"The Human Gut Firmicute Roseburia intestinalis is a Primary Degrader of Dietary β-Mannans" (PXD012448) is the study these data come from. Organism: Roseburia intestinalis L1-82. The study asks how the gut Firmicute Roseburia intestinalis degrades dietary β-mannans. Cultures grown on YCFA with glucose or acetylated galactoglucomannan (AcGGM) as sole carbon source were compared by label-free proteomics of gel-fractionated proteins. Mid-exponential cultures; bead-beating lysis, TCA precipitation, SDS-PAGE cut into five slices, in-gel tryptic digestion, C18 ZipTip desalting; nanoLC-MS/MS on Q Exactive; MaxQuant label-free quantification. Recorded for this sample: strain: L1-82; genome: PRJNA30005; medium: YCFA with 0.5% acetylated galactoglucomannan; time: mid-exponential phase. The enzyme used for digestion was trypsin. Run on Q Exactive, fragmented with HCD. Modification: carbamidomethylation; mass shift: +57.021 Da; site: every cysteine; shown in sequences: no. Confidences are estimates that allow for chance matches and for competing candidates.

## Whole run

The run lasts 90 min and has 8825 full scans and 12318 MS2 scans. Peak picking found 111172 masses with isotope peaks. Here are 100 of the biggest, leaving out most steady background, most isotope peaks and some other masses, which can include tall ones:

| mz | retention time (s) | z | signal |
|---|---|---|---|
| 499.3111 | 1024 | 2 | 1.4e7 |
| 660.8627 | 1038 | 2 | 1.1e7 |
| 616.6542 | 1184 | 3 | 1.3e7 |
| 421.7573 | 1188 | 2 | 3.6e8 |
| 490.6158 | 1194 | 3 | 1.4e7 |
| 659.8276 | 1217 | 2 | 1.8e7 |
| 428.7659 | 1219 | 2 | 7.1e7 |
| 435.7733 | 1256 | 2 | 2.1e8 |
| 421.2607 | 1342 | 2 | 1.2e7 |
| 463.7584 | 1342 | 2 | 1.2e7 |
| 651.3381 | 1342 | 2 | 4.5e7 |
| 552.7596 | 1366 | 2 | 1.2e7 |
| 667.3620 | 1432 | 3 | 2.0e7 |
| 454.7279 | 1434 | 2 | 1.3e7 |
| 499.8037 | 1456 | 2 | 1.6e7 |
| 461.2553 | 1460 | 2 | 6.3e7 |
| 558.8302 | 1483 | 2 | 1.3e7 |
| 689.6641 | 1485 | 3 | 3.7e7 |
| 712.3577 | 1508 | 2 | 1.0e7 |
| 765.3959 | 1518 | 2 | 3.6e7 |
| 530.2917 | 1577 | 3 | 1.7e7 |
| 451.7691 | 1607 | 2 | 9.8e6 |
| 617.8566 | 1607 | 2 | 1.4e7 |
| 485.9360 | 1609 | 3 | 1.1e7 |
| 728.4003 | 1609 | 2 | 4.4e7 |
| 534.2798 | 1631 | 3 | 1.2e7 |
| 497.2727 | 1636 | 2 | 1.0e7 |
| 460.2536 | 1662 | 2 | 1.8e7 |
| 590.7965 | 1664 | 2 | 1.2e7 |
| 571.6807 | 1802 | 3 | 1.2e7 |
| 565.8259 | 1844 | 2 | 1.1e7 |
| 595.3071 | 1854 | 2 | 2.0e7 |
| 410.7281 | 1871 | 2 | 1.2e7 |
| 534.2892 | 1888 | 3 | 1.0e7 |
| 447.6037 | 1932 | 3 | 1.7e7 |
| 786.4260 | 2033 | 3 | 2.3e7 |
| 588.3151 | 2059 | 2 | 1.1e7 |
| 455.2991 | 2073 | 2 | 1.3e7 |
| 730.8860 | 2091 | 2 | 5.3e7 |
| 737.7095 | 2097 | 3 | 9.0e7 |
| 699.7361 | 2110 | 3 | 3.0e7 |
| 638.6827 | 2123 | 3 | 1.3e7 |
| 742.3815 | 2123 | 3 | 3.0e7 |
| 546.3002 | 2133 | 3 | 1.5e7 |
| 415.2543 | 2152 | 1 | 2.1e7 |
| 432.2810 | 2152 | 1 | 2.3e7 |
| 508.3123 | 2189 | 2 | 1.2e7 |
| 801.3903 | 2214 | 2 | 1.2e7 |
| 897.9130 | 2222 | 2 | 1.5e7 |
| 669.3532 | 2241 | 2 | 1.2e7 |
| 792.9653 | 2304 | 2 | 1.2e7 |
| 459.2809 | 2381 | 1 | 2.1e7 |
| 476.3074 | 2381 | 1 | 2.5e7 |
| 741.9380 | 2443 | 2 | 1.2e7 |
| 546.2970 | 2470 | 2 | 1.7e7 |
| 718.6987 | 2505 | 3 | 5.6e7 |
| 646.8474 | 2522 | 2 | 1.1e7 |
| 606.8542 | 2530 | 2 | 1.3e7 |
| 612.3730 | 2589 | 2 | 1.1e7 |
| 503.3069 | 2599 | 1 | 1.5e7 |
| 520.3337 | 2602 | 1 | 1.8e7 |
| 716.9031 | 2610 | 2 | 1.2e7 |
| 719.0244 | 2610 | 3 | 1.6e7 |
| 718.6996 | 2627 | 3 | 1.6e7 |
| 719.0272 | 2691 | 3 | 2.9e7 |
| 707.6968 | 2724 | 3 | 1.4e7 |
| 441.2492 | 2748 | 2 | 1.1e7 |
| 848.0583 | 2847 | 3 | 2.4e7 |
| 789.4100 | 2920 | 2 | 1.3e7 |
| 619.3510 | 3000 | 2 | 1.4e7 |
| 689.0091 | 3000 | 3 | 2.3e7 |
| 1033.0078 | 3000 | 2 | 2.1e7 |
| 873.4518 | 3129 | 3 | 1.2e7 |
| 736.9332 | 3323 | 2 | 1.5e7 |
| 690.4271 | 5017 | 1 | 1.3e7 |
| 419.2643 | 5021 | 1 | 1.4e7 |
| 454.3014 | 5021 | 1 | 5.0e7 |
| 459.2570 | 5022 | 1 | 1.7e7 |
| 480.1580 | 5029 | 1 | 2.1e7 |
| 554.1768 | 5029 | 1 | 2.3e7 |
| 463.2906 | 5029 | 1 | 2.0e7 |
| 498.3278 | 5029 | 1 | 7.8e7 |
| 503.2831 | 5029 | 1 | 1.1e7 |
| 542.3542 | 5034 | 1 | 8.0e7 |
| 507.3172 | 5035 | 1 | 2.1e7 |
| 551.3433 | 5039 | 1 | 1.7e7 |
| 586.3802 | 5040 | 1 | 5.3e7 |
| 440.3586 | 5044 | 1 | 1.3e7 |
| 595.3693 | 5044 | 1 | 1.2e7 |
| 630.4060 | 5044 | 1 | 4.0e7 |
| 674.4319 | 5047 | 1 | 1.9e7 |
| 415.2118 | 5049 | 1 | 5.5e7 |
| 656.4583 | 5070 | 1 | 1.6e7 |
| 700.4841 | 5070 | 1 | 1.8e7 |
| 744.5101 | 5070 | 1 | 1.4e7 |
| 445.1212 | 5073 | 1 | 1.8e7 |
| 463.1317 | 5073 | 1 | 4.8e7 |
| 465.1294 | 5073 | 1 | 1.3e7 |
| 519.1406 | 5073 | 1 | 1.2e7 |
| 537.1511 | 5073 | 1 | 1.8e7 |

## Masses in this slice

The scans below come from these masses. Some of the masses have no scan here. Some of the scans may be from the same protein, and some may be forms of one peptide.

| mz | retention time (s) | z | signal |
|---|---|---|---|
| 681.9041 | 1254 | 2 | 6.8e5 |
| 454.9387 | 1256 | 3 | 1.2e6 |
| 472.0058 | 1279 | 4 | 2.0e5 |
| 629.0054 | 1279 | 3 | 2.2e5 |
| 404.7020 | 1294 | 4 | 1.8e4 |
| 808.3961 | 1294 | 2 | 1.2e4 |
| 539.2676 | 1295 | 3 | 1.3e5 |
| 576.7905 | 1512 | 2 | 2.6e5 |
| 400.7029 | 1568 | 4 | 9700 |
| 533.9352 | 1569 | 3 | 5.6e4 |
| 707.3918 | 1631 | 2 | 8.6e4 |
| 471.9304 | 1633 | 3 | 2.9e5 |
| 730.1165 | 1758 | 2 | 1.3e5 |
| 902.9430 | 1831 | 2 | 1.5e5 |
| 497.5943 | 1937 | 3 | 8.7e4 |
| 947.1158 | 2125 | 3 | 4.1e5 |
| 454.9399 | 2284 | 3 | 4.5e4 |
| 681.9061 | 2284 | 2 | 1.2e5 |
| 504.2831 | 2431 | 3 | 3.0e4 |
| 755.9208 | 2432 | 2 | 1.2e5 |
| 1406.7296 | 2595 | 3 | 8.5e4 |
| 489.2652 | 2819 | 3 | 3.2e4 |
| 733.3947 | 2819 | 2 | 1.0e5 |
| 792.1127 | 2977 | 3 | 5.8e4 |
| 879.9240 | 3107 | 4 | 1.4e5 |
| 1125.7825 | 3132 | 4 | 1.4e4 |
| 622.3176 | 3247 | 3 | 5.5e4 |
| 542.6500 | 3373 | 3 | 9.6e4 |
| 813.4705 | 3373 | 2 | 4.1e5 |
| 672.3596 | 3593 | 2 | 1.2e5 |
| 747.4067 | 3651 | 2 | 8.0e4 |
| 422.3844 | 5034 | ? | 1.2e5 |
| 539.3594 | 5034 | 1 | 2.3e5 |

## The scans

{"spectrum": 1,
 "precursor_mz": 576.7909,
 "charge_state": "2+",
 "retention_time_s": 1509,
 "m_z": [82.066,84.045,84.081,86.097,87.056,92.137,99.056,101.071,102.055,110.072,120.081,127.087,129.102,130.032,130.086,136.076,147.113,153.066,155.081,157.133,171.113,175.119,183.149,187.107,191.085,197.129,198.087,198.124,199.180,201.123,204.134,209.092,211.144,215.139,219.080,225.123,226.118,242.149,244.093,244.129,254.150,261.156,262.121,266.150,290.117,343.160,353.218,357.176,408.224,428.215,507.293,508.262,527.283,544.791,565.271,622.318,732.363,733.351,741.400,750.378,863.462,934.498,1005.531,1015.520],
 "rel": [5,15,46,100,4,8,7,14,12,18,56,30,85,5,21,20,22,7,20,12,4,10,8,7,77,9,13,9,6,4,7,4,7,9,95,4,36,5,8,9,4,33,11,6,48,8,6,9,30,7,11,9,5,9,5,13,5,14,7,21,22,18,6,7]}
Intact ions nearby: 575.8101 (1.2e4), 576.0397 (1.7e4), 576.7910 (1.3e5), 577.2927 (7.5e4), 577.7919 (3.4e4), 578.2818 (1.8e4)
Fragment assignments:
  86.10 immonium L/I
  219.08 b2
  129.10 y1-H2O
  191.09 a2
  120.08 immonium F
  290.12 b3
  84.08 immonium K-NH3
  226.12 b3-CH4SO
  261.16 y2
  408.22 y3
  147.11 y1
  863.46 y7
  750.38 y6
  130.09 y1-NH3
  155.08 b2-CH4SO
  934.50 y8
  84.05 immonium Q-NH3
  101.07 immonium Q
  733.35 y6-NH3
  622.32 y5
  262.12 a3
  507.29 y4
  244.13 y2-NH3
  544.79 prec-CH4SO^2
  357.18 internal IQD
  244.09 internal QD
  343.16 internal QDV
  428.22 internal AIQD
  1005.53 y9
  242.15 internal IQ
  732.36 y6-H2O
  87.06 immonium N
Proposed peptide: M[+15.9949]AAIQDVFNK
ID confidence: confident, 99%

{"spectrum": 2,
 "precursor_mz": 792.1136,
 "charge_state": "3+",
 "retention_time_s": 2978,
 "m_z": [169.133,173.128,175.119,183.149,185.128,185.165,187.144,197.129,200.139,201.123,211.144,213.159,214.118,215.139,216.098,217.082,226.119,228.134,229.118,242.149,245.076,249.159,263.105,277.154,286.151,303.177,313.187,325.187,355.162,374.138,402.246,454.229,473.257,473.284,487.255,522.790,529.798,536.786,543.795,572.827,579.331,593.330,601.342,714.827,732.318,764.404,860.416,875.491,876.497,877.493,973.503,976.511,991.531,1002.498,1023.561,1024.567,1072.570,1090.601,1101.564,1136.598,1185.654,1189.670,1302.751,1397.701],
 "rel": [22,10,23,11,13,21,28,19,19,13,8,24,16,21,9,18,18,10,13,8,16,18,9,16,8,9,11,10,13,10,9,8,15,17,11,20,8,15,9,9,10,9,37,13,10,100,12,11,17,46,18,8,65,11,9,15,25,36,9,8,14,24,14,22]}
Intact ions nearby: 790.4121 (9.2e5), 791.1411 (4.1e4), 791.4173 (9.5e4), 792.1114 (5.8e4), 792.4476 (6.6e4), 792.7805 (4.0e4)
Fragment assignments:
  764.40 y6
  991.53 y8
  877.49 y7
  601.34 y5
  1090.60 y9
  1072.57 b9
  1189.67 y10
  213.16 internal IV
  175.12 y1
  169.13 a2
  185.17 internal IV-CO
  200.14 internal NI-CO
  197.13 b2
  249.16 internal IY-CO
  226.12 internal PQ
  973.50 b8
  473.28 y4
  277.15 internal IY
  214.12 internal VN
  536.79 b9^2
  1185.65 b10
  1302.75 y11
  355.16 internal PQE
  860.42 b7
  313.19 internal VVN
  487.26 b8^2
  325.19 b3
  732.32 b6
  228.13 internal NI
  402.25 y3
  303.18 y2
  593.33 b10^2
  286.15 y2-NH3
  454.23 b4
Proposed peptide: VPQEYDKIVIVVNIYQAVQR
ID confidence: confident, 99%

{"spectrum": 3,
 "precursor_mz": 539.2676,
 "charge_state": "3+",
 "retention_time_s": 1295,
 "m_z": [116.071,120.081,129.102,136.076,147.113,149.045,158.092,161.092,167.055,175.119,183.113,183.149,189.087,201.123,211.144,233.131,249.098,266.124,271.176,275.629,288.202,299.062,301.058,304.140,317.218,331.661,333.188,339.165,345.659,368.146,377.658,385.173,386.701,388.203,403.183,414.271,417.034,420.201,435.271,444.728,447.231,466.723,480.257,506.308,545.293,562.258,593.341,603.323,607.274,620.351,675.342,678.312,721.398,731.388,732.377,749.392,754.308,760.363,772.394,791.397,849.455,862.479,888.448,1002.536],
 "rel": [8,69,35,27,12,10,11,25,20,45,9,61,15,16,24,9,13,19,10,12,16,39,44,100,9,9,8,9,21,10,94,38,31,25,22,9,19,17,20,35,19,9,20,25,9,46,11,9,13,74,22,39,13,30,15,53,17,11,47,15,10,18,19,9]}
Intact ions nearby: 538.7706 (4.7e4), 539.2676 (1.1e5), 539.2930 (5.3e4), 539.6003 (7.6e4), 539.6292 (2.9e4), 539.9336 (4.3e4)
Fragment assignments:
  304.14 b5^2
  377.66 b6^2
  620.35 y5
  120.08 immonium F
  749.39 y6
  175.12 y1
  385.17 b3-H2O
  731.39 y6-H2O
  506.31 y4
  403.18 b3
  435.27 y3
  266.12 b2
  862.48 y7
  754.31 b6
  288.20 y2
  249.10 b2-NH3
  607.27 b5
  275.63 b4^2
  158.09 y1-NH3
  271.18 y2-NH3
  1002.54 y9-CH4SO
  603.32 y5-NH3
Proposed peptide: HQHFGM[+15.9949]IENAFIR
ID confidence: confident, 99%
Further peaks fit a co-eluting peptide: SVKVTTDIPLDSNAR, 3+, precursor 539.30. Ions: b4 414.27, y4 447.23, y5 562.26, y6 675.34, y7 772.39

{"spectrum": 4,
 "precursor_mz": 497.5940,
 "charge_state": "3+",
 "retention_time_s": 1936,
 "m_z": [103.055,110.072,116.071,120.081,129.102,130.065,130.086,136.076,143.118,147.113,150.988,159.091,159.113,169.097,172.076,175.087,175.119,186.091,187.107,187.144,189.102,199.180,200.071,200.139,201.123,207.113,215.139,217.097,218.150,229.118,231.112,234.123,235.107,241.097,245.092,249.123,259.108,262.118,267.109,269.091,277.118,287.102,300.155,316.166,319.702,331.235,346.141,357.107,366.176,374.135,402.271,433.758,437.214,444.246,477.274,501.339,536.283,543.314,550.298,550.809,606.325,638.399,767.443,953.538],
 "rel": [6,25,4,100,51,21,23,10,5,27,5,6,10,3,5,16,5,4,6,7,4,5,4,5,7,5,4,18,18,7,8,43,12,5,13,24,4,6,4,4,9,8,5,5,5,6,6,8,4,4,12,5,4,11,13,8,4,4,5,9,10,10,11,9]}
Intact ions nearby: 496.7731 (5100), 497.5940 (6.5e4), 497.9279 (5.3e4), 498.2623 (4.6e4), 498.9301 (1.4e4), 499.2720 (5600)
Fragment assignments:
  120.08 immonium F
  129.10 y1-H2O
  234.12 a2
  147.11 y1
  110.07 immonium H
  249.12 internal FE-CO
  130.09 y1-NH3
  217.10 internal FS-H2O
  218.15 y2
  245.09 b2-NH3
  477.27 y9^2
  402.27 y4
  235.11 internal FS
  767.44 y7
  159.11 internal SV-CO
  638.40 y6
  606.33 y11-H2O^2
  550.81 y10^2
  277.12 internal FE
  953.54 y9
  501.34 y5
  201.12 y2-NH3
  229.12 internal VE
  262.12 b2
  331.24 y3
  187.11 internal SV
  319.70 y6^2
  207.11 internal FS-CO
  200.14 y2-H2O
  433.76 y8^2
  366.18 internal VEH
  267.11 internal EH
  259.11 internal FE-H2O
  374.14 b3-NH3
  437.21 internal EHVA
  169.10 internal SV-H2O
Proposed peptide: NFEFSVEHVALAK
ID confidence: confident, 99%

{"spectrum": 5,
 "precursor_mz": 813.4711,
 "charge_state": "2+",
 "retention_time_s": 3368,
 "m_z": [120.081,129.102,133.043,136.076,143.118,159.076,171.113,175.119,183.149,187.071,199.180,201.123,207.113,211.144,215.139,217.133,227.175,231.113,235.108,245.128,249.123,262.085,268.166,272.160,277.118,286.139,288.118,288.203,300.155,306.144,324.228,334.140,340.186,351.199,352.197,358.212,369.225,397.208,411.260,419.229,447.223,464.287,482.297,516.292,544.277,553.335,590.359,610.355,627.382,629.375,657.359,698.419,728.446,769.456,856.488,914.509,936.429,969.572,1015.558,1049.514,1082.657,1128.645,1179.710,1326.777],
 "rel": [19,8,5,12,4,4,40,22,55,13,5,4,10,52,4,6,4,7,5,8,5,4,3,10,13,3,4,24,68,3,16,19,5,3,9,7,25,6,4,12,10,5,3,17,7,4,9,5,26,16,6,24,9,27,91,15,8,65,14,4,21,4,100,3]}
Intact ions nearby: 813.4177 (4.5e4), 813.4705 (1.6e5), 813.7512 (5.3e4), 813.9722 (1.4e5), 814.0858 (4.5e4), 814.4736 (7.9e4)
Fragment assignments:
  1179.71 y11
  856.49 y8
  300.16 b3
  969.57 y9
  183.15 internal PI-CO
  211.14 internal PI
  171.11 b2
  769.46 y7
  627.38 y5
  698.42 y6
  288.20 y2
  175.12 y1
  1082.66 y10
  120.08 immonium F
  334.14 internal GEF
  324.23 internal PII
  187.07 internal GE
  277.12 internal EF
  419.23 a4
  272.16 a3
  447.22 b4
  590.36 y11^2
  245.13 internal FP
  358.21 internal FPI
  544.28 b5
  657.36 b6
  217.13 internal FP-CO
  340.19 internal PIE
  610.36 y5-NH3
  199.18 internal II-CO
  249.12 internal EF-CO
  227.18 internal II
  143.12 a2
  411.26 internal PIIS
  201.12 internal IS
  159.08 internal SA
  553.34 internal PIISAA
  482.30 internal PIISA
  1326.78 y12
Proposed peptide: LGEFPIISAAPIELR
ID confidence: confident, 99%

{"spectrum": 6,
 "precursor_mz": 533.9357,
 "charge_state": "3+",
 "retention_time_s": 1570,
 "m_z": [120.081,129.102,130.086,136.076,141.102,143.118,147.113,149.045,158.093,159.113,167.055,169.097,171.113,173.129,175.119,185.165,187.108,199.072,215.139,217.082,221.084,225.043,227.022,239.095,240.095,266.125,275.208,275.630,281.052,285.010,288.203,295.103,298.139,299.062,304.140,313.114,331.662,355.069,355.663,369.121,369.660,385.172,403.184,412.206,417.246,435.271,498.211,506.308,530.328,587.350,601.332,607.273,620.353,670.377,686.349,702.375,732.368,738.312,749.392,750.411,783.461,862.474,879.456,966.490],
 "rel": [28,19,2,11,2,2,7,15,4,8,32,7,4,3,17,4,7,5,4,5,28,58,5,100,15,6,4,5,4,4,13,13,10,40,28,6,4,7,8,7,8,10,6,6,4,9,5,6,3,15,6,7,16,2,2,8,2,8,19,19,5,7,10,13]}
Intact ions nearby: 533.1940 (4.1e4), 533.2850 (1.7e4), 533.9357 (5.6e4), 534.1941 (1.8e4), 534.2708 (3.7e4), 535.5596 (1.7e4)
Relative to scan 3, this peptide measures about 16.00 Da lighter. The peaks in common include scan 3's b5^2, y1, y2, y3, y4, y5, y6 and y7. Shifted by that mass, divided by the ion's charge: scan 3's b6 to 738.31, b6^2 to 369.66.
Fragment assignments:
  304.14 b5^2
  120.08 immonium F
  749.39 y6
  175.12 y1
  620.35 y5
  288.20 y2
  385.17 b3-H2O
  435.27 y3
  738.31 b6
  369.66 b6^2
  862.47 y7
  607.27 b5
  506.31 y4
  266.13 b2
  403.18 b3
  275.63 b4^2
  158.09 y1-NH3
  732.37 y6-NH3
Proposed peptide: HQHFGMIENAFIR
ID confidence: confident, 99%

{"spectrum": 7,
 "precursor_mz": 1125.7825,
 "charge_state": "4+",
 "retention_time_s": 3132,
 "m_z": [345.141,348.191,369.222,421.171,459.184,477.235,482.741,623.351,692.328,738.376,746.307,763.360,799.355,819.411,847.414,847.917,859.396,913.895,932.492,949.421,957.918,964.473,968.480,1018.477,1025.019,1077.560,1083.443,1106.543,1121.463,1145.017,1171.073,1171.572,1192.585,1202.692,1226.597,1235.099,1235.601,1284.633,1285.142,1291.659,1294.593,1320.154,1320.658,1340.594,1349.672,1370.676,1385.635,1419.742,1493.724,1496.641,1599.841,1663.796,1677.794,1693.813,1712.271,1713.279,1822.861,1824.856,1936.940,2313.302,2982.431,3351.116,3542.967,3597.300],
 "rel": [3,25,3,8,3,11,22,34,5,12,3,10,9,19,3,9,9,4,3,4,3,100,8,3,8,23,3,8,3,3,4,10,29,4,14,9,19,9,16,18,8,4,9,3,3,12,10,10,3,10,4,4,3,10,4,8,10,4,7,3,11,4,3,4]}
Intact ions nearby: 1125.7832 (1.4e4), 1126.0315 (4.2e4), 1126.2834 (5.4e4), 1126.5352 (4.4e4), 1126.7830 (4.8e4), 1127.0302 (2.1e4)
Fragment assignments:
  964.47 y8
  623.35 y5
  1192.59 y10
  348.19 b3
  1077.56 y9
  482.74 y8^2
  1235.60 y20^2+i
  1291.66 y11
  1285.14 y21^2+i
  1226.60 y20-NH3^2
  738.38 y6
  1370.68 y23^2
  477.24 b4
  1419.74 y12
  1822.86 y15
  763.36 b7
  1496.64 b14
  1693.81 y14
  1171.57 y19^2+i
  1235.10 y20^2
  1284.63 y21^2
  1320.66 y22^2+i
  799.36 b15^2
  1106.54 y18^2
  968.48 y16^2
  1294.59 b12
  1025.02 y17^2
  421.17 internal QEY
  692.33 b6
  1712.27 b30^2
  1171.07 y19^2
  1320.15 y22^2
  1145.02 b21^2
  847.41 y14^2
  957.92 b18-H2O^2
  345.14 internal ESQ
  1493.72 y25-H2O^2
Proposed peptide: SFLESQASSNKDSDTYTAVQEYLLENCKVDIPEDYLTAR
ID confidence: confident, 99%

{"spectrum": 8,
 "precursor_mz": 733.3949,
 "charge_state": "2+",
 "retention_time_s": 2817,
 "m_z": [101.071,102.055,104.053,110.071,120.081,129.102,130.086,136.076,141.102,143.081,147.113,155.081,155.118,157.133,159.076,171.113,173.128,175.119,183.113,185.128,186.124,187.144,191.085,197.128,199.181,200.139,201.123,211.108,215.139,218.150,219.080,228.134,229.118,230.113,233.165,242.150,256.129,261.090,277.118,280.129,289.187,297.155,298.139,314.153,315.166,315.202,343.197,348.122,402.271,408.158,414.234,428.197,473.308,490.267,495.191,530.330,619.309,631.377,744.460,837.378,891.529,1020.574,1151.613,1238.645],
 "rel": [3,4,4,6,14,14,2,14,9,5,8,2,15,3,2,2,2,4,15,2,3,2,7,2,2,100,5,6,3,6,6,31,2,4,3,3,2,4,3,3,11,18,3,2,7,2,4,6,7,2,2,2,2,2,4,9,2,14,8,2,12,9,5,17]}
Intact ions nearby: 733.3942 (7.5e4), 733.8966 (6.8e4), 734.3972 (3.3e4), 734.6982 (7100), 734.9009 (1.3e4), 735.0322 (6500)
Fragment assignments:
  200.14 a2
  228.13 b2
  297.16 b3-H2O
  1238.65 y12
  631.38 y7
  129.10 y1-H2O
  120.08 immonium F
  891.53 y9
  289.19 y3
  530.33 y6
  1020.57 y10
  744.46 y8
  147.11 y1
  315.17 b3
  402.27 y4
  191.09 internal SM-CO
  219.08 internal SM
  218.15 y2
  348.12 internal SME
  211.11 b2-NH3
  1151.61 y11
  201.12 y2-NH3
  143.08 internal AA
  343.20 internal ITGA
  495.19 internal SMEF
  230.11 internal TGA
  102.06 immonium E
  104.05 immonium M
  261.09 internal ME
  242.15 internal GAI
  277.12 internal EF
  215.14 internal IT
  157.13 internal AI-CO
  298.14 b3-NH3
  185.13 internal AI
  130.09 y1-NH3
  473.31 y5
  197.13 internal IT-H2O
  408.16 internal MEF
  159.08 internal TG
  187.14 internal IT-CO
  428.20 b4-H2O
Proposed peptide: NISMEFITGAIAAK
ID confidence: confident, 99%

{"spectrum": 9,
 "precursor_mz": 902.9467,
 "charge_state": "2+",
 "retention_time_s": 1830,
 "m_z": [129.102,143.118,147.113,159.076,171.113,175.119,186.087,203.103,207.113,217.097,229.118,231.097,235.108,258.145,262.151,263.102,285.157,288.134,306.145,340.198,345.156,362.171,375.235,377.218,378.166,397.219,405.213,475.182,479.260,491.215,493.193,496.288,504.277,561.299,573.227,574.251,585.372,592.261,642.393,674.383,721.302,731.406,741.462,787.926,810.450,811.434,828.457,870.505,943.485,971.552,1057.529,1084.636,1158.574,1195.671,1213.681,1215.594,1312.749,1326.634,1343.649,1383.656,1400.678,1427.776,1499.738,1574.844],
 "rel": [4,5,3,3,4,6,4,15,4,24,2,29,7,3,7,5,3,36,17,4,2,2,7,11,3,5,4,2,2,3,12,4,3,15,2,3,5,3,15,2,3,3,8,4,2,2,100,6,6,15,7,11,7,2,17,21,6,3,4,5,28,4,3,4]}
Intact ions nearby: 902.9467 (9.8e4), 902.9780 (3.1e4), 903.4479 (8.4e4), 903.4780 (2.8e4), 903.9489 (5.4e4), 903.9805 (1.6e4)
Fragment assignments:
  828.46 y8
  288.13 b3-H2O
  1400.68 y14
  217.10 b2-H2O
  1215.59 y12
  306.15 b3
  561.30 y5
  377.22 a4
  1057.53 y10
  262.15 y2
  235.11 b2
  1158.57 y11
  375.24 y3
  175.12 y1
  943.49 y9
  143.12 internal AV-CO
  1383.66 y14-NH3
  186.09 internal GQ
  405.21 b4
  207.11 a2
  1343.65 y13
  171.11 internal AV
  731.41 y7
  285.16 internal VGQ
  258.15 internal SAV
  504.28 y4
  1326.63 y13-NH3
  159.08 internal SA
  1499.74 y15
  674.38 y6
  811.43 y8-NH3
  810.45 y8-H2O
Proposed peptide: FSAVGQGTNDPGLGELSR
ID confidence: confident, 99%

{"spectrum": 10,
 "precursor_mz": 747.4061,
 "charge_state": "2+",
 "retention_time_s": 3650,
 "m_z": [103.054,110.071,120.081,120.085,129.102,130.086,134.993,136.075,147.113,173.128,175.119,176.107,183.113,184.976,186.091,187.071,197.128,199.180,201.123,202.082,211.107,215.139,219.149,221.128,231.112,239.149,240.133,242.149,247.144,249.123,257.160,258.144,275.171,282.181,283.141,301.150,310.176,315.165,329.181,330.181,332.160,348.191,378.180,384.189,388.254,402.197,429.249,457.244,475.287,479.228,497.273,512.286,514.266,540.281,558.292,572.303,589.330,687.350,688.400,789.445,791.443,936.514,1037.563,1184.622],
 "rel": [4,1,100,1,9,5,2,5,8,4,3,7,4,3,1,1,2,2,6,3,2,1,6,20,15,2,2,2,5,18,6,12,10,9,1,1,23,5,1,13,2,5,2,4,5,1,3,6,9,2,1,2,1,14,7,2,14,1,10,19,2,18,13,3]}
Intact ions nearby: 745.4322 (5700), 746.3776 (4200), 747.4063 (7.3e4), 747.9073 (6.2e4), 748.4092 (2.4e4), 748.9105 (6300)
Fragment assignments:
  120.08 immonium F
  310.18 b3
  221.13 internal FT-CO
  789.45 y7
  249.12 internal FT
  936.51 y8
  231.11 internal FT-H2O
  589.33 y5
  540.28 b5-H2O
  330.18 internal VFT-H2O
  1037.56 y9
  258.14 y2-NH3
  688.40 y6
  275.17 y2
  129.10 y1-H2O
  282.18 a3
  475.29 y4
  147.11 y1
  558.29 b5
  257.16 y2-H2O
  201.12 internal TV
  219.15 internal VF-CO
  457.24 b4
  348.19 internal VFT
  315.17 internal TVN
  130.09 y1-NH3
  247.14 internal VF
  388.25 y3
  183.11 a2
  173.13 internal TV-CO
  202.08 internal NS
  1184.62 y10
  429.25 a4
  242.15 internal IQ
  572.30 y5-NH3
  211.11 b2
  687.35 b6-H2O
  329.18 internal SIQ
  301.15 internal VNS
  402.20 internal TVNS
  283.14 internal VNS-H2O
Proposed peptide: [-17.0265]-QVVFTFTVNSIQK
ID confidence: confident, 99%

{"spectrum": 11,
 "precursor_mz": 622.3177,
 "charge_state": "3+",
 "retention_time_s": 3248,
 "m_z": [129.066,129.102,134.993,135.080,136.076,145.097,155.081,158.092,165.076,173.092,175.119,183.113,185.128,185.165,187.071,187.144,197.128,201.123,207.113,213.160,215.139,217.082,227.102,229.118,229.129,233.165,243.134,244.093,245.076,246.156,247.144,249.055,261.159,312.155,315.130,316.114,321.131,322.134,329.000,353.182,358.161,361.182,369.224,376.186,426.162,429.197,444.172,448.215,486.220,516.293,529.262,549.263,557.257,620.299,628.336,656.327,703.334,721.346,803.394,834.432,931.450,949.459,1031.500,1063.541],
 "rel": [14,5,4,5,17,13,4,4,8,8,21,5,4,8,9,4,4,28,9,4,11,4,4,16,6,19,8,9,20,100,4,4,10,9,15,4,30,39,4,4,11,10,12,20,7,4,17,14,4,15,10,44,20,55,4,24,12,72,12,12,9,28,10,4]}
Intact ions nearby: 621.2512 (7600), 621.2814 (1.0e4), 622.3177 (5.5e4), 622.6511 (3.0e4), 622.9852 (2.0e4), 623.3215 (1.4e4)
Fragment assignments:
  246.16 y2
  721.35 y7
  620.30 y6
  549.26 y5
  949.46 y9
  201.12 internal LD-CO
  656.33 b7
  175.12 y1
  557.26 b6
  245.08 internal DE
  376.19 internal FLD
  233.17 internal FL-CO
  444.17 b5
  229.12 internal LD
  315.13 b4
  129.07 b2
  448.22 y4
  145.10 internal TA-CO
  834.43 y8
  703.33 y7-H2O
  803.39 b8
  358.16 internal DEL
  215.14 internal IT
  361.18 y3
  1031.50 b10
  529.26 a6
  261.16 internal FL
  931.45 y9-H2O
  187.07 internal AD
  244.09 internal GAD
  173.09 internal TA
  185.17 internal LV-CO
  243.13 internal EL
  426.16 b5-H2O
  229.13 y2-NH3
  155.08 internal TA-H2O
  429.20 internal ADEL
  217.08 internal DE-CO
  247.14 internal VF
  158.09 y1-NH3
  213.16 internal LV
  316.11 internal ADE
  197.13 internal IT-H2O
  187.14 internal IT-CO
Proposed peptide: AGADELVFLDITATSDAR
ID confidence: confident, 99%

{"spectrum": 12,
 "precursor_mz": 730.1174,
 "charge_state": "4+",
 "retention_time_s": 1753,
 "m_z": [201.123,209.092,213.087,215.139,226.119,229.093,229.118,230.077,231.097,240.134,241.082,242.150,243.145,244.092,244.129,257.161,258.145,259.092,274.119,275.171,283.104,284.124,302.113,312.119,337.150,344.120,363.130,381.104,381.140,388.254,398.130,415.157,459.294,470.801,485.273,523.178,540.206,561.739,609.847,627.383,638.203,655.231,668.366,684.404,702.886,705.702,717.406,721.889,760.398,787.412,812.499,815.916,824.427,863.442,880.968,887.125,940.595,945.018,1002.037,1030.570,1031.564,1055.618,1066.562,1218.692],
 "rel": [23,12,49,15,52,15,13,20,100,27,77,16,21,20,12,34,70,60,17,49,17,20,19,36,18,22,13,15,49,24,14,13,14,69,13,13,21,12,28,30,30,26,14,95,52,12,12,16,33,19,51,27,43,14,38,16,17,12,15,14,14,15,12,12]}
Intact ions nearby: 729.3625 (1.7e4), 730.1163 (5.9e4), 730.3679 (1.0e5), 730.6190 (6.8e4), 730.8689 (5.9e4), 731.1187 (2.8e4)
Fragment assignments: no ion series assigned
Proposed peptide: no confident match

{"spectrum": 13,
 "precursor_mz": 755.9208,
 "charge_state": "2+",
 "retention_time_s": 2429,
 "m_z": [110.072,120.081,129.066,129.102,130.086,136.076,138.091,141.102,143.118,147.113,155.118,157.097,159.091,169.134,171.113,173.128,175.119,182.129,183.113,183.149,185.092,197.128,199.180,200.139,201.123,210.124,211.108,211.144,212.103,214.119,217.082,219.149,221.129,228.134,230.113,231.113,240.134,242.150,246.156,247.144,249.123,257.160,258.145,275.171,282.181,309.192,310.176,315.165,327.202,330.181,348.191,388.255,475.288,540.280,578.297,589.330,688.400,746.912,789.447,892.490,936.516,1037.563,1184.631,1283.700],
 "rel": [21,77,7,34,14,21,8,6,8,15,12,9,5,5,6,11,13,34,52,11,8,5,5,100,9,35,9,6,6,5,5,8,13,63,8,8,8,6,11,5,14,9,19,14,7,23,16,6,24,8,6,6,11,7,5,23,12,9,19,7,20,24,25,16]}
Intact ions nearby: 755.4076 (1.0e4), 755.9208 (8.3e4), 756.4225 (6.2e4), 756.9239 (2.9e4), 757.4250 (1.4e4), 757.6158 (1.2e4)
Against scan 10, the neutral mass is about 17.03 Da heavier. Recurring here: that scan's y3, y4, y5, y6, y7, y8, y9 and y10. Shifted by that mass: that scan's b2 to 228.13, b3 to 327.20.
Fragment assignments:
  200.14 a2
  120.08 immonium F
  228.13 b2
  183.11 internal TV-H2O
  210.12 b2-H2O
  129.10 y1-H2O
  1184.63 y10
  327.20 b3
  1037.56 y9
  309.19 b3-H2O
  589.33 y5
  936.52 y8
  789.45 y7
  258.15 y2-NH3
  1283.70 y11
  310.18 b3-NH3
  147.11 y1
  249.12 internal FT
  275.17 y2
  130.09 y1-NH3
  221.13 internal FT-CO
  688.40 y6
  173.13 internal TV-CO
  475.29 y4
  201.12 internal TV
  746.91 prec-H2O^2
  257.16 y2-H2O
  211.11 b2-NH3
  219.15 internal VF-CO
  330.18 internal VFT-H2O
  231.11 internal FT-H2O
  348.19 internal VFT
  388.26 y3
  315.17 internal TVN
  242.15 internal IQ
  247.14 internal VF
  214.12 internal VN
Proposed peptide: QVVFTFTVNSIQK
ID confidence: confident, 99%

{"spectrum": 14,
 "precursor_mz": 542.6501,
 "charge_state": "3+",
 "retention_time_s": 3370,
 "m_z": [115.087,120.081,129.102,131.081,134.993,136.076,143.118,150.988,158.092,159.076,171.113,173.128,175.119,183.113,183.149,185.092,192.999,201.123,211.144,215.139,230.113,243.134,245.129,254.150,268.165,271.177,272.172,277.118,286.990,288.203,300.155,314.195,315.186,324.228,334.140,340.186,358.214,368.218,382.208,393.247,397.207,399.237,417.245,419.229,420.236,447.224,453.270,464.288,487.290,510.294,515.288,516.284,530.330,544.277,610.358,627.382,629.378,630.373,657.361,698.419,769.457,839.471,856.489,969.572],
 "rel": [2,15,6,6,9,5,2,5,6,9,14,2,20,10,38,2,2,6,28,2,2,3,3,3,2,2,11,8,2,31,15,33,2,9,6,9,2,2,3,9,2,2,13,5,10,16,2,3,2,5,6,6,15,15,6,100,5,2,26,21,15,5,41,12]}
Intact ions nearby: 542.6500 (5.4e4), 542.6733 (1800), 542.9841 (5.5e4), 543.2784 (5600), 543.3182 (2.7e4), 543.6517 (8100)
The same neutral mass as scan 5, at another charge and at about the same time. The peaks in common include scan 5's b6, y1, y2, y5, y6, y7, y8 and y9.
Fragment assignments:
  627.38 y5
  856.49 y8
  183.15 internal PI-CO
  314.20 y5^2
  288.20 y2
  211.14 internal PI
  657.36 b6
  698.42 y6
  175.12 y1
  447.22 b4
  544.28 b5
  530.33 y4
  120.08 immonium F
  300.16 b3
  769.46 y7
  171.11 b2
  417.25 y3
  969.57 y9
  183.11 internal IS-H2O
  420.24 y8-NH3^2
  159.08 internal SA
  324.23 internal PII
  340.19 internal PIE
  277.12 internal EF
  201.12 internal IS
  131.08 internal SA-CO
  334.14 internal GEF
  610.36 y5-NH3
  158.09 y1-NH3
  516.28 a5
  839.47 b8-H2O
  419.23 a4
  245.13 internal FP
  243.13 internal IE
  215.14 internal IE-CO
  230.11 internal SAA
  173.13 internal IS-CO
  271.18 y2-NH3
  399.24 y3-H2O
  358.21 internal FPI
  453.27 internal PIEL
  143.12 a2
Proposed peptide: LGEFPIISAAPIELR
ID confidence: confident, 99%

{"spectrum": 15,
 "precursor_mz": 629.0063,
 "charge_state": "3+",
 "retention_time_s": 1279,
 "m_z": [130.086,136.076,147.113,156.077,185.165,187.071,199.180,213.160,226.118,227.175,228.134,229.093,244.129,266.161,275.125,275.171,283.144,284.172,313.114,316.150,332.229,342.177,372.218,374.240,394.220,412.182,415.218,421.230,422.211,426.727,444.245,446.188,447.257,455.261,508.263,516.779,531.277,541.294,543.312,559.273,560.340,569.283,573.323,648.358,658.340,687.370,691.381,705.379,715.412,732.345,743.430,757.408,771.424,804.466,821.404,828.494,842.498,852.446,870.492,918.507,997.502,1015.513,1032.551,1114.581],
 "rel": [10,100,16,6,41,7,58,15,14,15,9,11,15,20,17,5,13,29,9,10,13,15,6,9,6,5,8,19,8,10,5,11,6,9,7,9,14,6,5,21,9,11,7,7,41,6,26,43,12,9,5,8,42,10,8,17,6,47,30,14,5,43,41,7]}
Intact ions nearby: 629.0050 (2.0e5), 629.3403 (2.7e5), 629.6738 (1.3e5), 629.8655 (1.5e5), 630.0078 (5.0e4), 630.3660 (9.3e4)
Fragment assignments:
  136.08 immonium Y
  852.45 y7
  705.38 y6
  1015.51 y8
  771.42 b7
  185.17 a2
  658.34 b6
  870.49 b8
  284.17 y2
  266.16 y2-H2O
  421.23 y3
  275.13 internal HH
  147.11 y1
  244.13 internal DK
  213.16 b2
  446.19 internal DKSD
  426.73 y7^2
  316.15 internal SDI
  130.09 y1-NH3
  228.13 internal NL
  422.21 internal GNLH
  415.22 internal SDIV
  1114.58 y9
  648.36 y5
  508.26 y8^2
  842.50 a8
  444.25 internal KSDI
  743.43 a7
  543.31 b5
Proposed peptide: LVDKSDIVYFGNLHHK
ID confidence: confident, 99%
Further peaks fit a co-eluting peptide: LINNIMLDGKK, 2+, precursor 629.86. Ions: b2 227.18, y3 332.23, y4 447.26, b4 455.26, y5 560.34, y6 691.38, y7 804.47, y8 918.51, y9 1032.55

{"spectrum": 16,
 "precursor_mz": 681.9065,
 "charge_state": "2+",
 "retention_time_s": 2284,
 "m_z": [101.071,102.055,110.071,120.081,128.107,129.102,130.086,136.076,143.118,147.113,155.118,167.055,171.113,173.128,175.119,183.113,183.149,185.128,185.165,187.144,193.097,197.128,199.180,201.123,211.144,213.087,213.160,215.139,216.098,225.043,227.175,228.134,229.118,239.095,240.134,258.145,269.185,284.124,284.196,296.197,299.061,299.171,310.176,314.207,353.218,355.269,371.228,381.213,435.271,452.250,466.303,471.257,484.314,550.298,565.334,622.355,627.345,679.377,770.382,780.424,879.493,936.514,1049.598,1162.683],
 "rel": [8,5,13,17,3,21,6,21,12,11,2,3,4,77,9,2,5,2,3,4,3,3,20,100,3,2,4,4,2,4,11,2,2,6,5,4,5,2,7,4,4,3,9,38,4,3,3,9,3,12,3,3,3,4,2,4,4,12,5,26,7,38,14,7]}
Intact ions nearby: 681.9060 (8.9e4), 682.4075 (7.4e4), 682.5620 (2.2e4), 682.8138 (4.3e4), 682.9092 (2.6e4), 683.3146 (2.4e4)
Fragment assignments:
  201.12 b2
  173.13 a2
  936.51 y10
  314.21 b3
  780.42 y8
  136.08 immonium Y
  129.10 y1-H2O
  199.18 internal LL-CO
  1049.60 y11
  452.25 y4
  143.12 internal LG-CO
  679.38 y7
  227.18 internal LL
  147.11 y1
  310.18 y2
  381.21 y3
  1162.68 y12
  284.20 internal LLG
  879.49 y9
  130.09 y1-NH3
  240.13 internal GVT-H2O
  213.16 internal VL
  171.11 internal LG
  296.20 b3-H2O
  622.36 y6
  258.15 internal GVT
  371.23 internal LGVT
  185.17 internal VL-CO
  484.31 b5
  466.30 b5-H2O
  299.17 internal GGIA
  565.33 y5
  183.11 b2-H2O
  228.13 internal GGI
  185.13 internal IA
  216.10 internal TGG
Proposed peptide: TVLLGVTGGIAAYK
ID confidence: confident, 99%

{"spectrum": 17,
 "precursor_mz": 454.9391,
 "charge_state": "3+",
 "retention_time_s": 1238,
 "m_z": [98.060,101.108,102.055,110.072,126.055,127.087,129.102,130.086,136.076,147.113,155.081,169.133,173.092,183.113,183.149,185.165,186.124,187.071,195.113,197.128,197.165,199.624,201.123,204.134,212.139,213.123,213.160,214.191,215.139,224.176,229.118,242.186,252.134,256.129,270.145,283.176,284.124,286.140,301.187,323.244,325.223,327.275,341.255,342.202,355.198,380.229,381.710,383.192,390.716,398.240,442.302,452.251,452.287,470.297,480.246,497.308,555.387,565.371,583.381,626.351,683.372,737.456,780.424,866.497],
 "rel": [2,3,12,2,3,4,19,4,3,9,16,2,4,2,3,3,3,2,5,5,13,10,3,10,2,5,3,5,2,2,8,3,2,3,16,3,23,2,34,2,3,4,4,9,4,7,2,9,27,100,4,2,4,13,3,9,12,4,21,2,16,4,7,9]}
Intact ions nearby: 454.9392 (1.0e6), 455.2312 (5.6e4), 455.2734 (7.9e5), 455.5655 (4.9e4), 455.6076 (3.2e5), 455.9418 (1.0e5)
Same neutral mass as scan 16, in a different charge state, but 17 min earlier. The peaks in common include that scan's b2, y1, y4 and y8.
Fragment assignments:
  390.72 y8^2
  583.38 b6
  129.10 y1-H2O
  555.39 a6
  147.11 y1
  780.42 y8
  130.09 y1-NH3
  565.37 b6-H2O
  136.08 immonium Y
  201.12 b2
  101.11 immonium K
  183.11 b2-H2O
  452.25 y4
  381.71 y8-H2O^2
Proposed peptide: TVLLGVTGGIAAYK
ID confidence: fairly confident, 90%

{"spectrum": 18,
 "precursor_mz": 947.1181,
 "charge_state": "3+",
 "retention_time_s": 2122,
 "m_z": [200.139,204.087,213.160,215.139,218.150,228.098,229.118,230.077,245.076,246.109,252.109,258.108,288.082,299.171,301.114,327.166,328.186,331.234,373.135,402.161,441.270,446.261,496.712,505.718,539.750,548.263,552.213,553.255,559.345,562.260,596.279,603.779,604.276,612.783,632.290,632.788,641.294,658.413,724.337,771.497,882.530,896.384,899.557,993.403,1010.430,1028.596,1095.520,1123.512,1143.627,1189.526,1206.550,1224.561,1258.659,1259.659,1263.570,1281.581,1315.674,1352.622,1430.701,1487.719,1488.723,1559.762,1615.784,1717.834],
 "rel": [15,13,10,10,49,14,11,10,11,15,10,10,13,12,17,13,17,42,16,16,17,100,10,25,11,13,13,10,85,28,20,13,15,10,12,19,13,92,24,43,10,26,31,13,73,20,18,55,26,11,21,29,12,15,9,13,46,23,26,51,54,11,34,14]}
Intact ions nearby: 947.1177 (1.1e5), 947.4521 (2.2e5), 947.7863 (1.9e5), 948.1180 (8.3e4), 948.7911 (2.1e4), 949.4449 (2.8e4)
Fragment assignments:
  446.26 y4
  658.41 y6
  559.35 y5
  1010.43 b10
  1123.51 b11
  1488.72 y14+i
  1487.72 y14
  218.15 y2
  1315.67 y12
  771.50 y7
  331.23 y3
  1615.78 y16
  899.56 y8
  1224.56 b12
  562.26 b11^2
  1143.63 y10
  1430.70 y13
  896.38 b9
  505.72 b10^2
  724.34 b7
  1352.62 b14
  1206.55 b12-H2O
  1028.60 y9
  596.28 b6
  1095.52 a11
  441.27 internal IVID
  328.19 internal VID
  301.11 internal QGD
  373.14 internal DEQ
  1259.66 y11+i
  246.11 b3
  200.14 y2-H2O
  604.28 b12-NH3^2
  228.10 b3-H2O
  603.78 b12-H2O^2
  1281.58 b13
  993.40 b10-NH3
  288.08 internal DGD
  327.17 b4-H2O
  641.29 b13^2
  1258.66 y11
  632.29 b13-H2O^2
  245.08 internal DE
  229.12 internal ID
  496.71 b10-H2O^2
  215.14 internal LT
  553.26 b11-H2O^2
  252.11 internal NH
  230.08 internal DN
  882.53 y8-NH3
  213.16 internal IV
  258.11 internal EQ
  612.78 b12^2
  1263.57 b13-H2O
Proposed peptide: SGTVNHQGDNLTGAGDGDDEQIVIDLAK
ID confidence: confident, 99%

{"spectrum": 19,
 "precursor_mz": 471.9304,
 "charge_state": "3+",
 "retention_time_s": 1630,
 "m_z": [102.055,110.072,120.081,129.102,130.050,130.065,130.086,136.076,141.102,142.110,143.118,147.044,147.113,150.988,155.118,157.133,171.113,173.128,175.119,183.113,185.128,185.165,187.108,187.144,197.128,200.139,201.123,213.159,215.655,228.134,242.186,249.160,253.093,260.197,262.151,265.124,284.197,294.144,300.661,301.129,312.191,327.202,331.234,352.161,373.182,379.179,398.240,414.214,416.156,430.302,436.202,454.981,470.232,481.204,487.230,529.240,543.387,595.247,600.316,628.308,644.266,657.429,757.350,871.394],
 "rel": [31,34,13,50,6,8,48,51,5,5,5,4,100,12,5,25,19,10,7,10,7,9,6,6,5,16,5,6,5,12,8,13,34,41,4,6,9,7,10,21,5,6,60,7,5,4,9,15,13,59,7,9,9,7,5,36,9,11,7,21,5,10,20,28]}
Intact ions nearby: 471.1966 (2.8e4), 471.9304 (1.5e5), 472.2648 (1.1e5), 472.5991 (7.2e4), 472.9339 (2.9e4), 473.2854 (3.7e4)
Fragment assignments:
  147.11 y1
  331.23 y3
  430.30 y4
  136.08 immonium Y
  129.10 y1-H2O
  130.09 y1-NH3
  260.20 y2
  529.24 b4
  110.07 immonium H
  253.09 internal HD
  102.06 immonium E
  871.39 b7
  157.13 internal AI-CO
  301.13 internal YH
  628.31 b5
  757.35 b6
  171.11 internal VA
  200.14 internal NI-CO
  414.21 b3
  249.16 a2
  416.16 internal YHD
  228.13 internal NI
  657.43 y6
  284.20 internal IVA
  398.24 internal NIVA
  543.39 y5
  185.17 internal IV-CO
  242.19 y2-H2O
  481.20 internal HDVE
  352.16 internal HDV
  436.20 b7^2
  185.13 internal AI
  600.32 a5
  213.16 internal IV
  327.20 internal NIV
  265.12 b4^2
  215.66 y4^2
  143.12 internal VA-CO
  379.18 b6^2
Proposed peptide: LYHDVENIVAIK
ID confidence: confident, 99%

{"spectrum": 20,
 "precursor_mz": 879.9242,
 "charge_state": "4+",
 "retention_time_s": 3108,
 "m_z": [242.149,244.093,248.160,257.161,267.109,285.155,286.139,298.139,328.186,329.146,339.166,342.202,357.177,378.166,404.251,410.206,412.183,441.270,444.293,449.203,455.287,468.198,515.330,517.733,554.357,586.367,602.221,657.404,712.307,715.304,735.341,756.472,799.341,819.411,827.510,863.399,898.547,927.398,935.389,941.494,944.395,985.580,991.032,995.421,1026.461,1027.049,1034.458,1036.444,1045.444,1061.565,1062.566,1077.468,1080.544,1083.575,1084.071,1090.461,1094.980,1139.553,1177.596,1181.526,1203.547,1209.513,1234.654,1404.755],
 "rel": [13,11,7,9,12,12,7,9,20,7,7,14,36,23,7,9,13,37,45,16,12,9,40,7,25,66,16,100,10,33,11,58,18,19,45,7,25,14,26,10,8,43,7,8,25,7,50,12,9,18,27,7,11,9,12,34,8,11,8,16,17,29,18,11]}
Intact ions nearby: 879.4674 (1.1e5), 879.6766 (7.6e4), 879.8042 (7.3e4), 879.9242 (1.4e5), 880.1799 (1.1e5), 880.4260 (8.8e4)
Fragment assignments: no ion series assigned
Proposed peptide: unknown

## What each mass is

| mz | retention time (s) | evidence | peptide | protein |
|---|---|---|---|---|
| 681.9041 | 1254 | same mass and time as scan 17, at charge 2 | TVLLGVTGGIAAYK | coaBC |
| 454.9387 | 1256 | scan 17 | TVLLGVTGGIAAYK | coaBC |
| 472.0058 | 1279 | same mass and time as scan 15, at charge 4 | LVDKSDIVYFGNLHHK | yceC |
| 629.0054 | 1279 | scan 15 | LVDKSDIVYFGNLHHK | yceC |
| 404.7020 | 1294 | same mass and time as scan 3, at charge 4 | HQHFGM[+15.9949]IENAFIR | yceC |
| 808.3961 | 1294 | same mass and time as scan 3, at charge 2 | HQHFGM[+15.9949]IENAFIR | yceC |
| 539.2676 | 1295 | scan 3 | HQHFGM[+15.9949]IENAFIR | yceC |
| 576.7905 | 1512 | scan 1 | M[+15.9949]AAIQDVFNK | Putative ACR, COG1399 (C7GEW9) |
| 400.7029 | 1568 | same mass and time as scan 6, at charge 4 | HQHFGMIENAFIR | yceC |
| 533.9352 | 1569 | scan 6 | HQHFGMIENAFIR | yceC |
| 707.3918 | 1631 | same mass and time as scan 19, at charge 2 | LYHDVENIVAIK | dapA |
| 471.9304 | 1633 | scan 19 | LYHDVENIVAIK | dapA |
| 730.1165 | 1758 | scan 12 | unknown | - |
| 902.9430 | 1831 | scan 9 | FSAVGQGTNDPGLGELSR | yceC |
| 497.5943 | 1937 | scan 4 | NFEFSVEHVALAK | coaBC |
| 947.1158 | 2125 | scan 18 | SGTVNHQGDNLTGAGDGDDEQIVIDLAK | yceC |
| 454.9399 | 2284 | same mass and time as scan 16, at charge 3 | TVLLGVTGGIAAYK | coaBC |
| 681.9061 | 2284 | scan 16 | TVLLGVTGGIAAYK | coaBC |
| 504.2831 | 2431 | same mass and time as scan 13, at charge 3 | QVVFTFTVNSIQK | peptidylprolyl isomerase (C7G8Y1) |
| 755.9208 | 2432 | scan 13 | QVVFTFTVNSIQK | peptidylprolyl isomerase (C7G8Y1) |
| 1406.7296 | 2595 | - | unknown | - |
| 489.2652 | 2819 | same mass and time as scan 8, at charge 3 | NISMEFITGAIAAK | peptidylprolyl isomerase (C7G8Y1) |
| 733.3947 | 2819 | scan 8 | NISMEFITGAIAAK | peptidylprolyl isomerase (C7G8Y1) |
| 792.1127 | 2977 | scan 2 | VPQEYDKIVIVVNIYQAVQR | yceC |
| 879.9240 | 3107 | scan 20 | unknown | - |
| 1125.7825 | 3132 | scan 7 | SFLESQASSNKDSDTYTAVQEYLLENCKVDIPEDYLTAR | peptidylprolyl isomerase (C7G8Y1) |
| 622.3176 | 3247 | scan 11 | AGADELVFLDITATSDAR | hisF |
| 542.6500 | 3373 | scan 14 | LGEFPIISAAPIELR | Putative ACR, COG1399 (C7GEW9) |
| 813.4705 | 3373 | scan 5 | LGEFPIISAAPIELR | Putative ACR, COG1399 (C7GEW9) |
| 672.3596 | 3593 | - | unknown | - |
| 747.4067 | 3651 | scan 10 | [-17.0265]-QVVFTFTVNSIQK | peptidylprolyl isomerase (C7G8Y1) |
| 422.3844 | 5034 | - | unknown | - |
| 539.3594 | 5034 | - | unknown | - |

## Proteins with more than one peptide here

- Scans 1, 5 and 14: 2 peptides of Putative ACR, COG1399 (RIL182_03079, C7GEW9). These scans cover residues 31-45 and 161-170 of its 174 residues.
- Scans 2, 3, 6, 9, 15 and 18: 5 peptides of Bacterial stress protein (yceC, C7G893). These scans cover residues 69-145 and 184-201 of its 204 residues.
- Scans 4, 16 and 17: 2 peptides of Coenzyme A biosynthesis bifunctional protein CoaBC (coaBC, C7G6R9). These scans cover residues 33-46 and 94-106 of its 426 residues.
- Scans 7, 8, 10 and 13: 3 peptides of peptidylprolyl isomerase (tig_2, C7G8Y1). These scans cover residues 192-204, 234-272 and 318-331 of its 427 residues.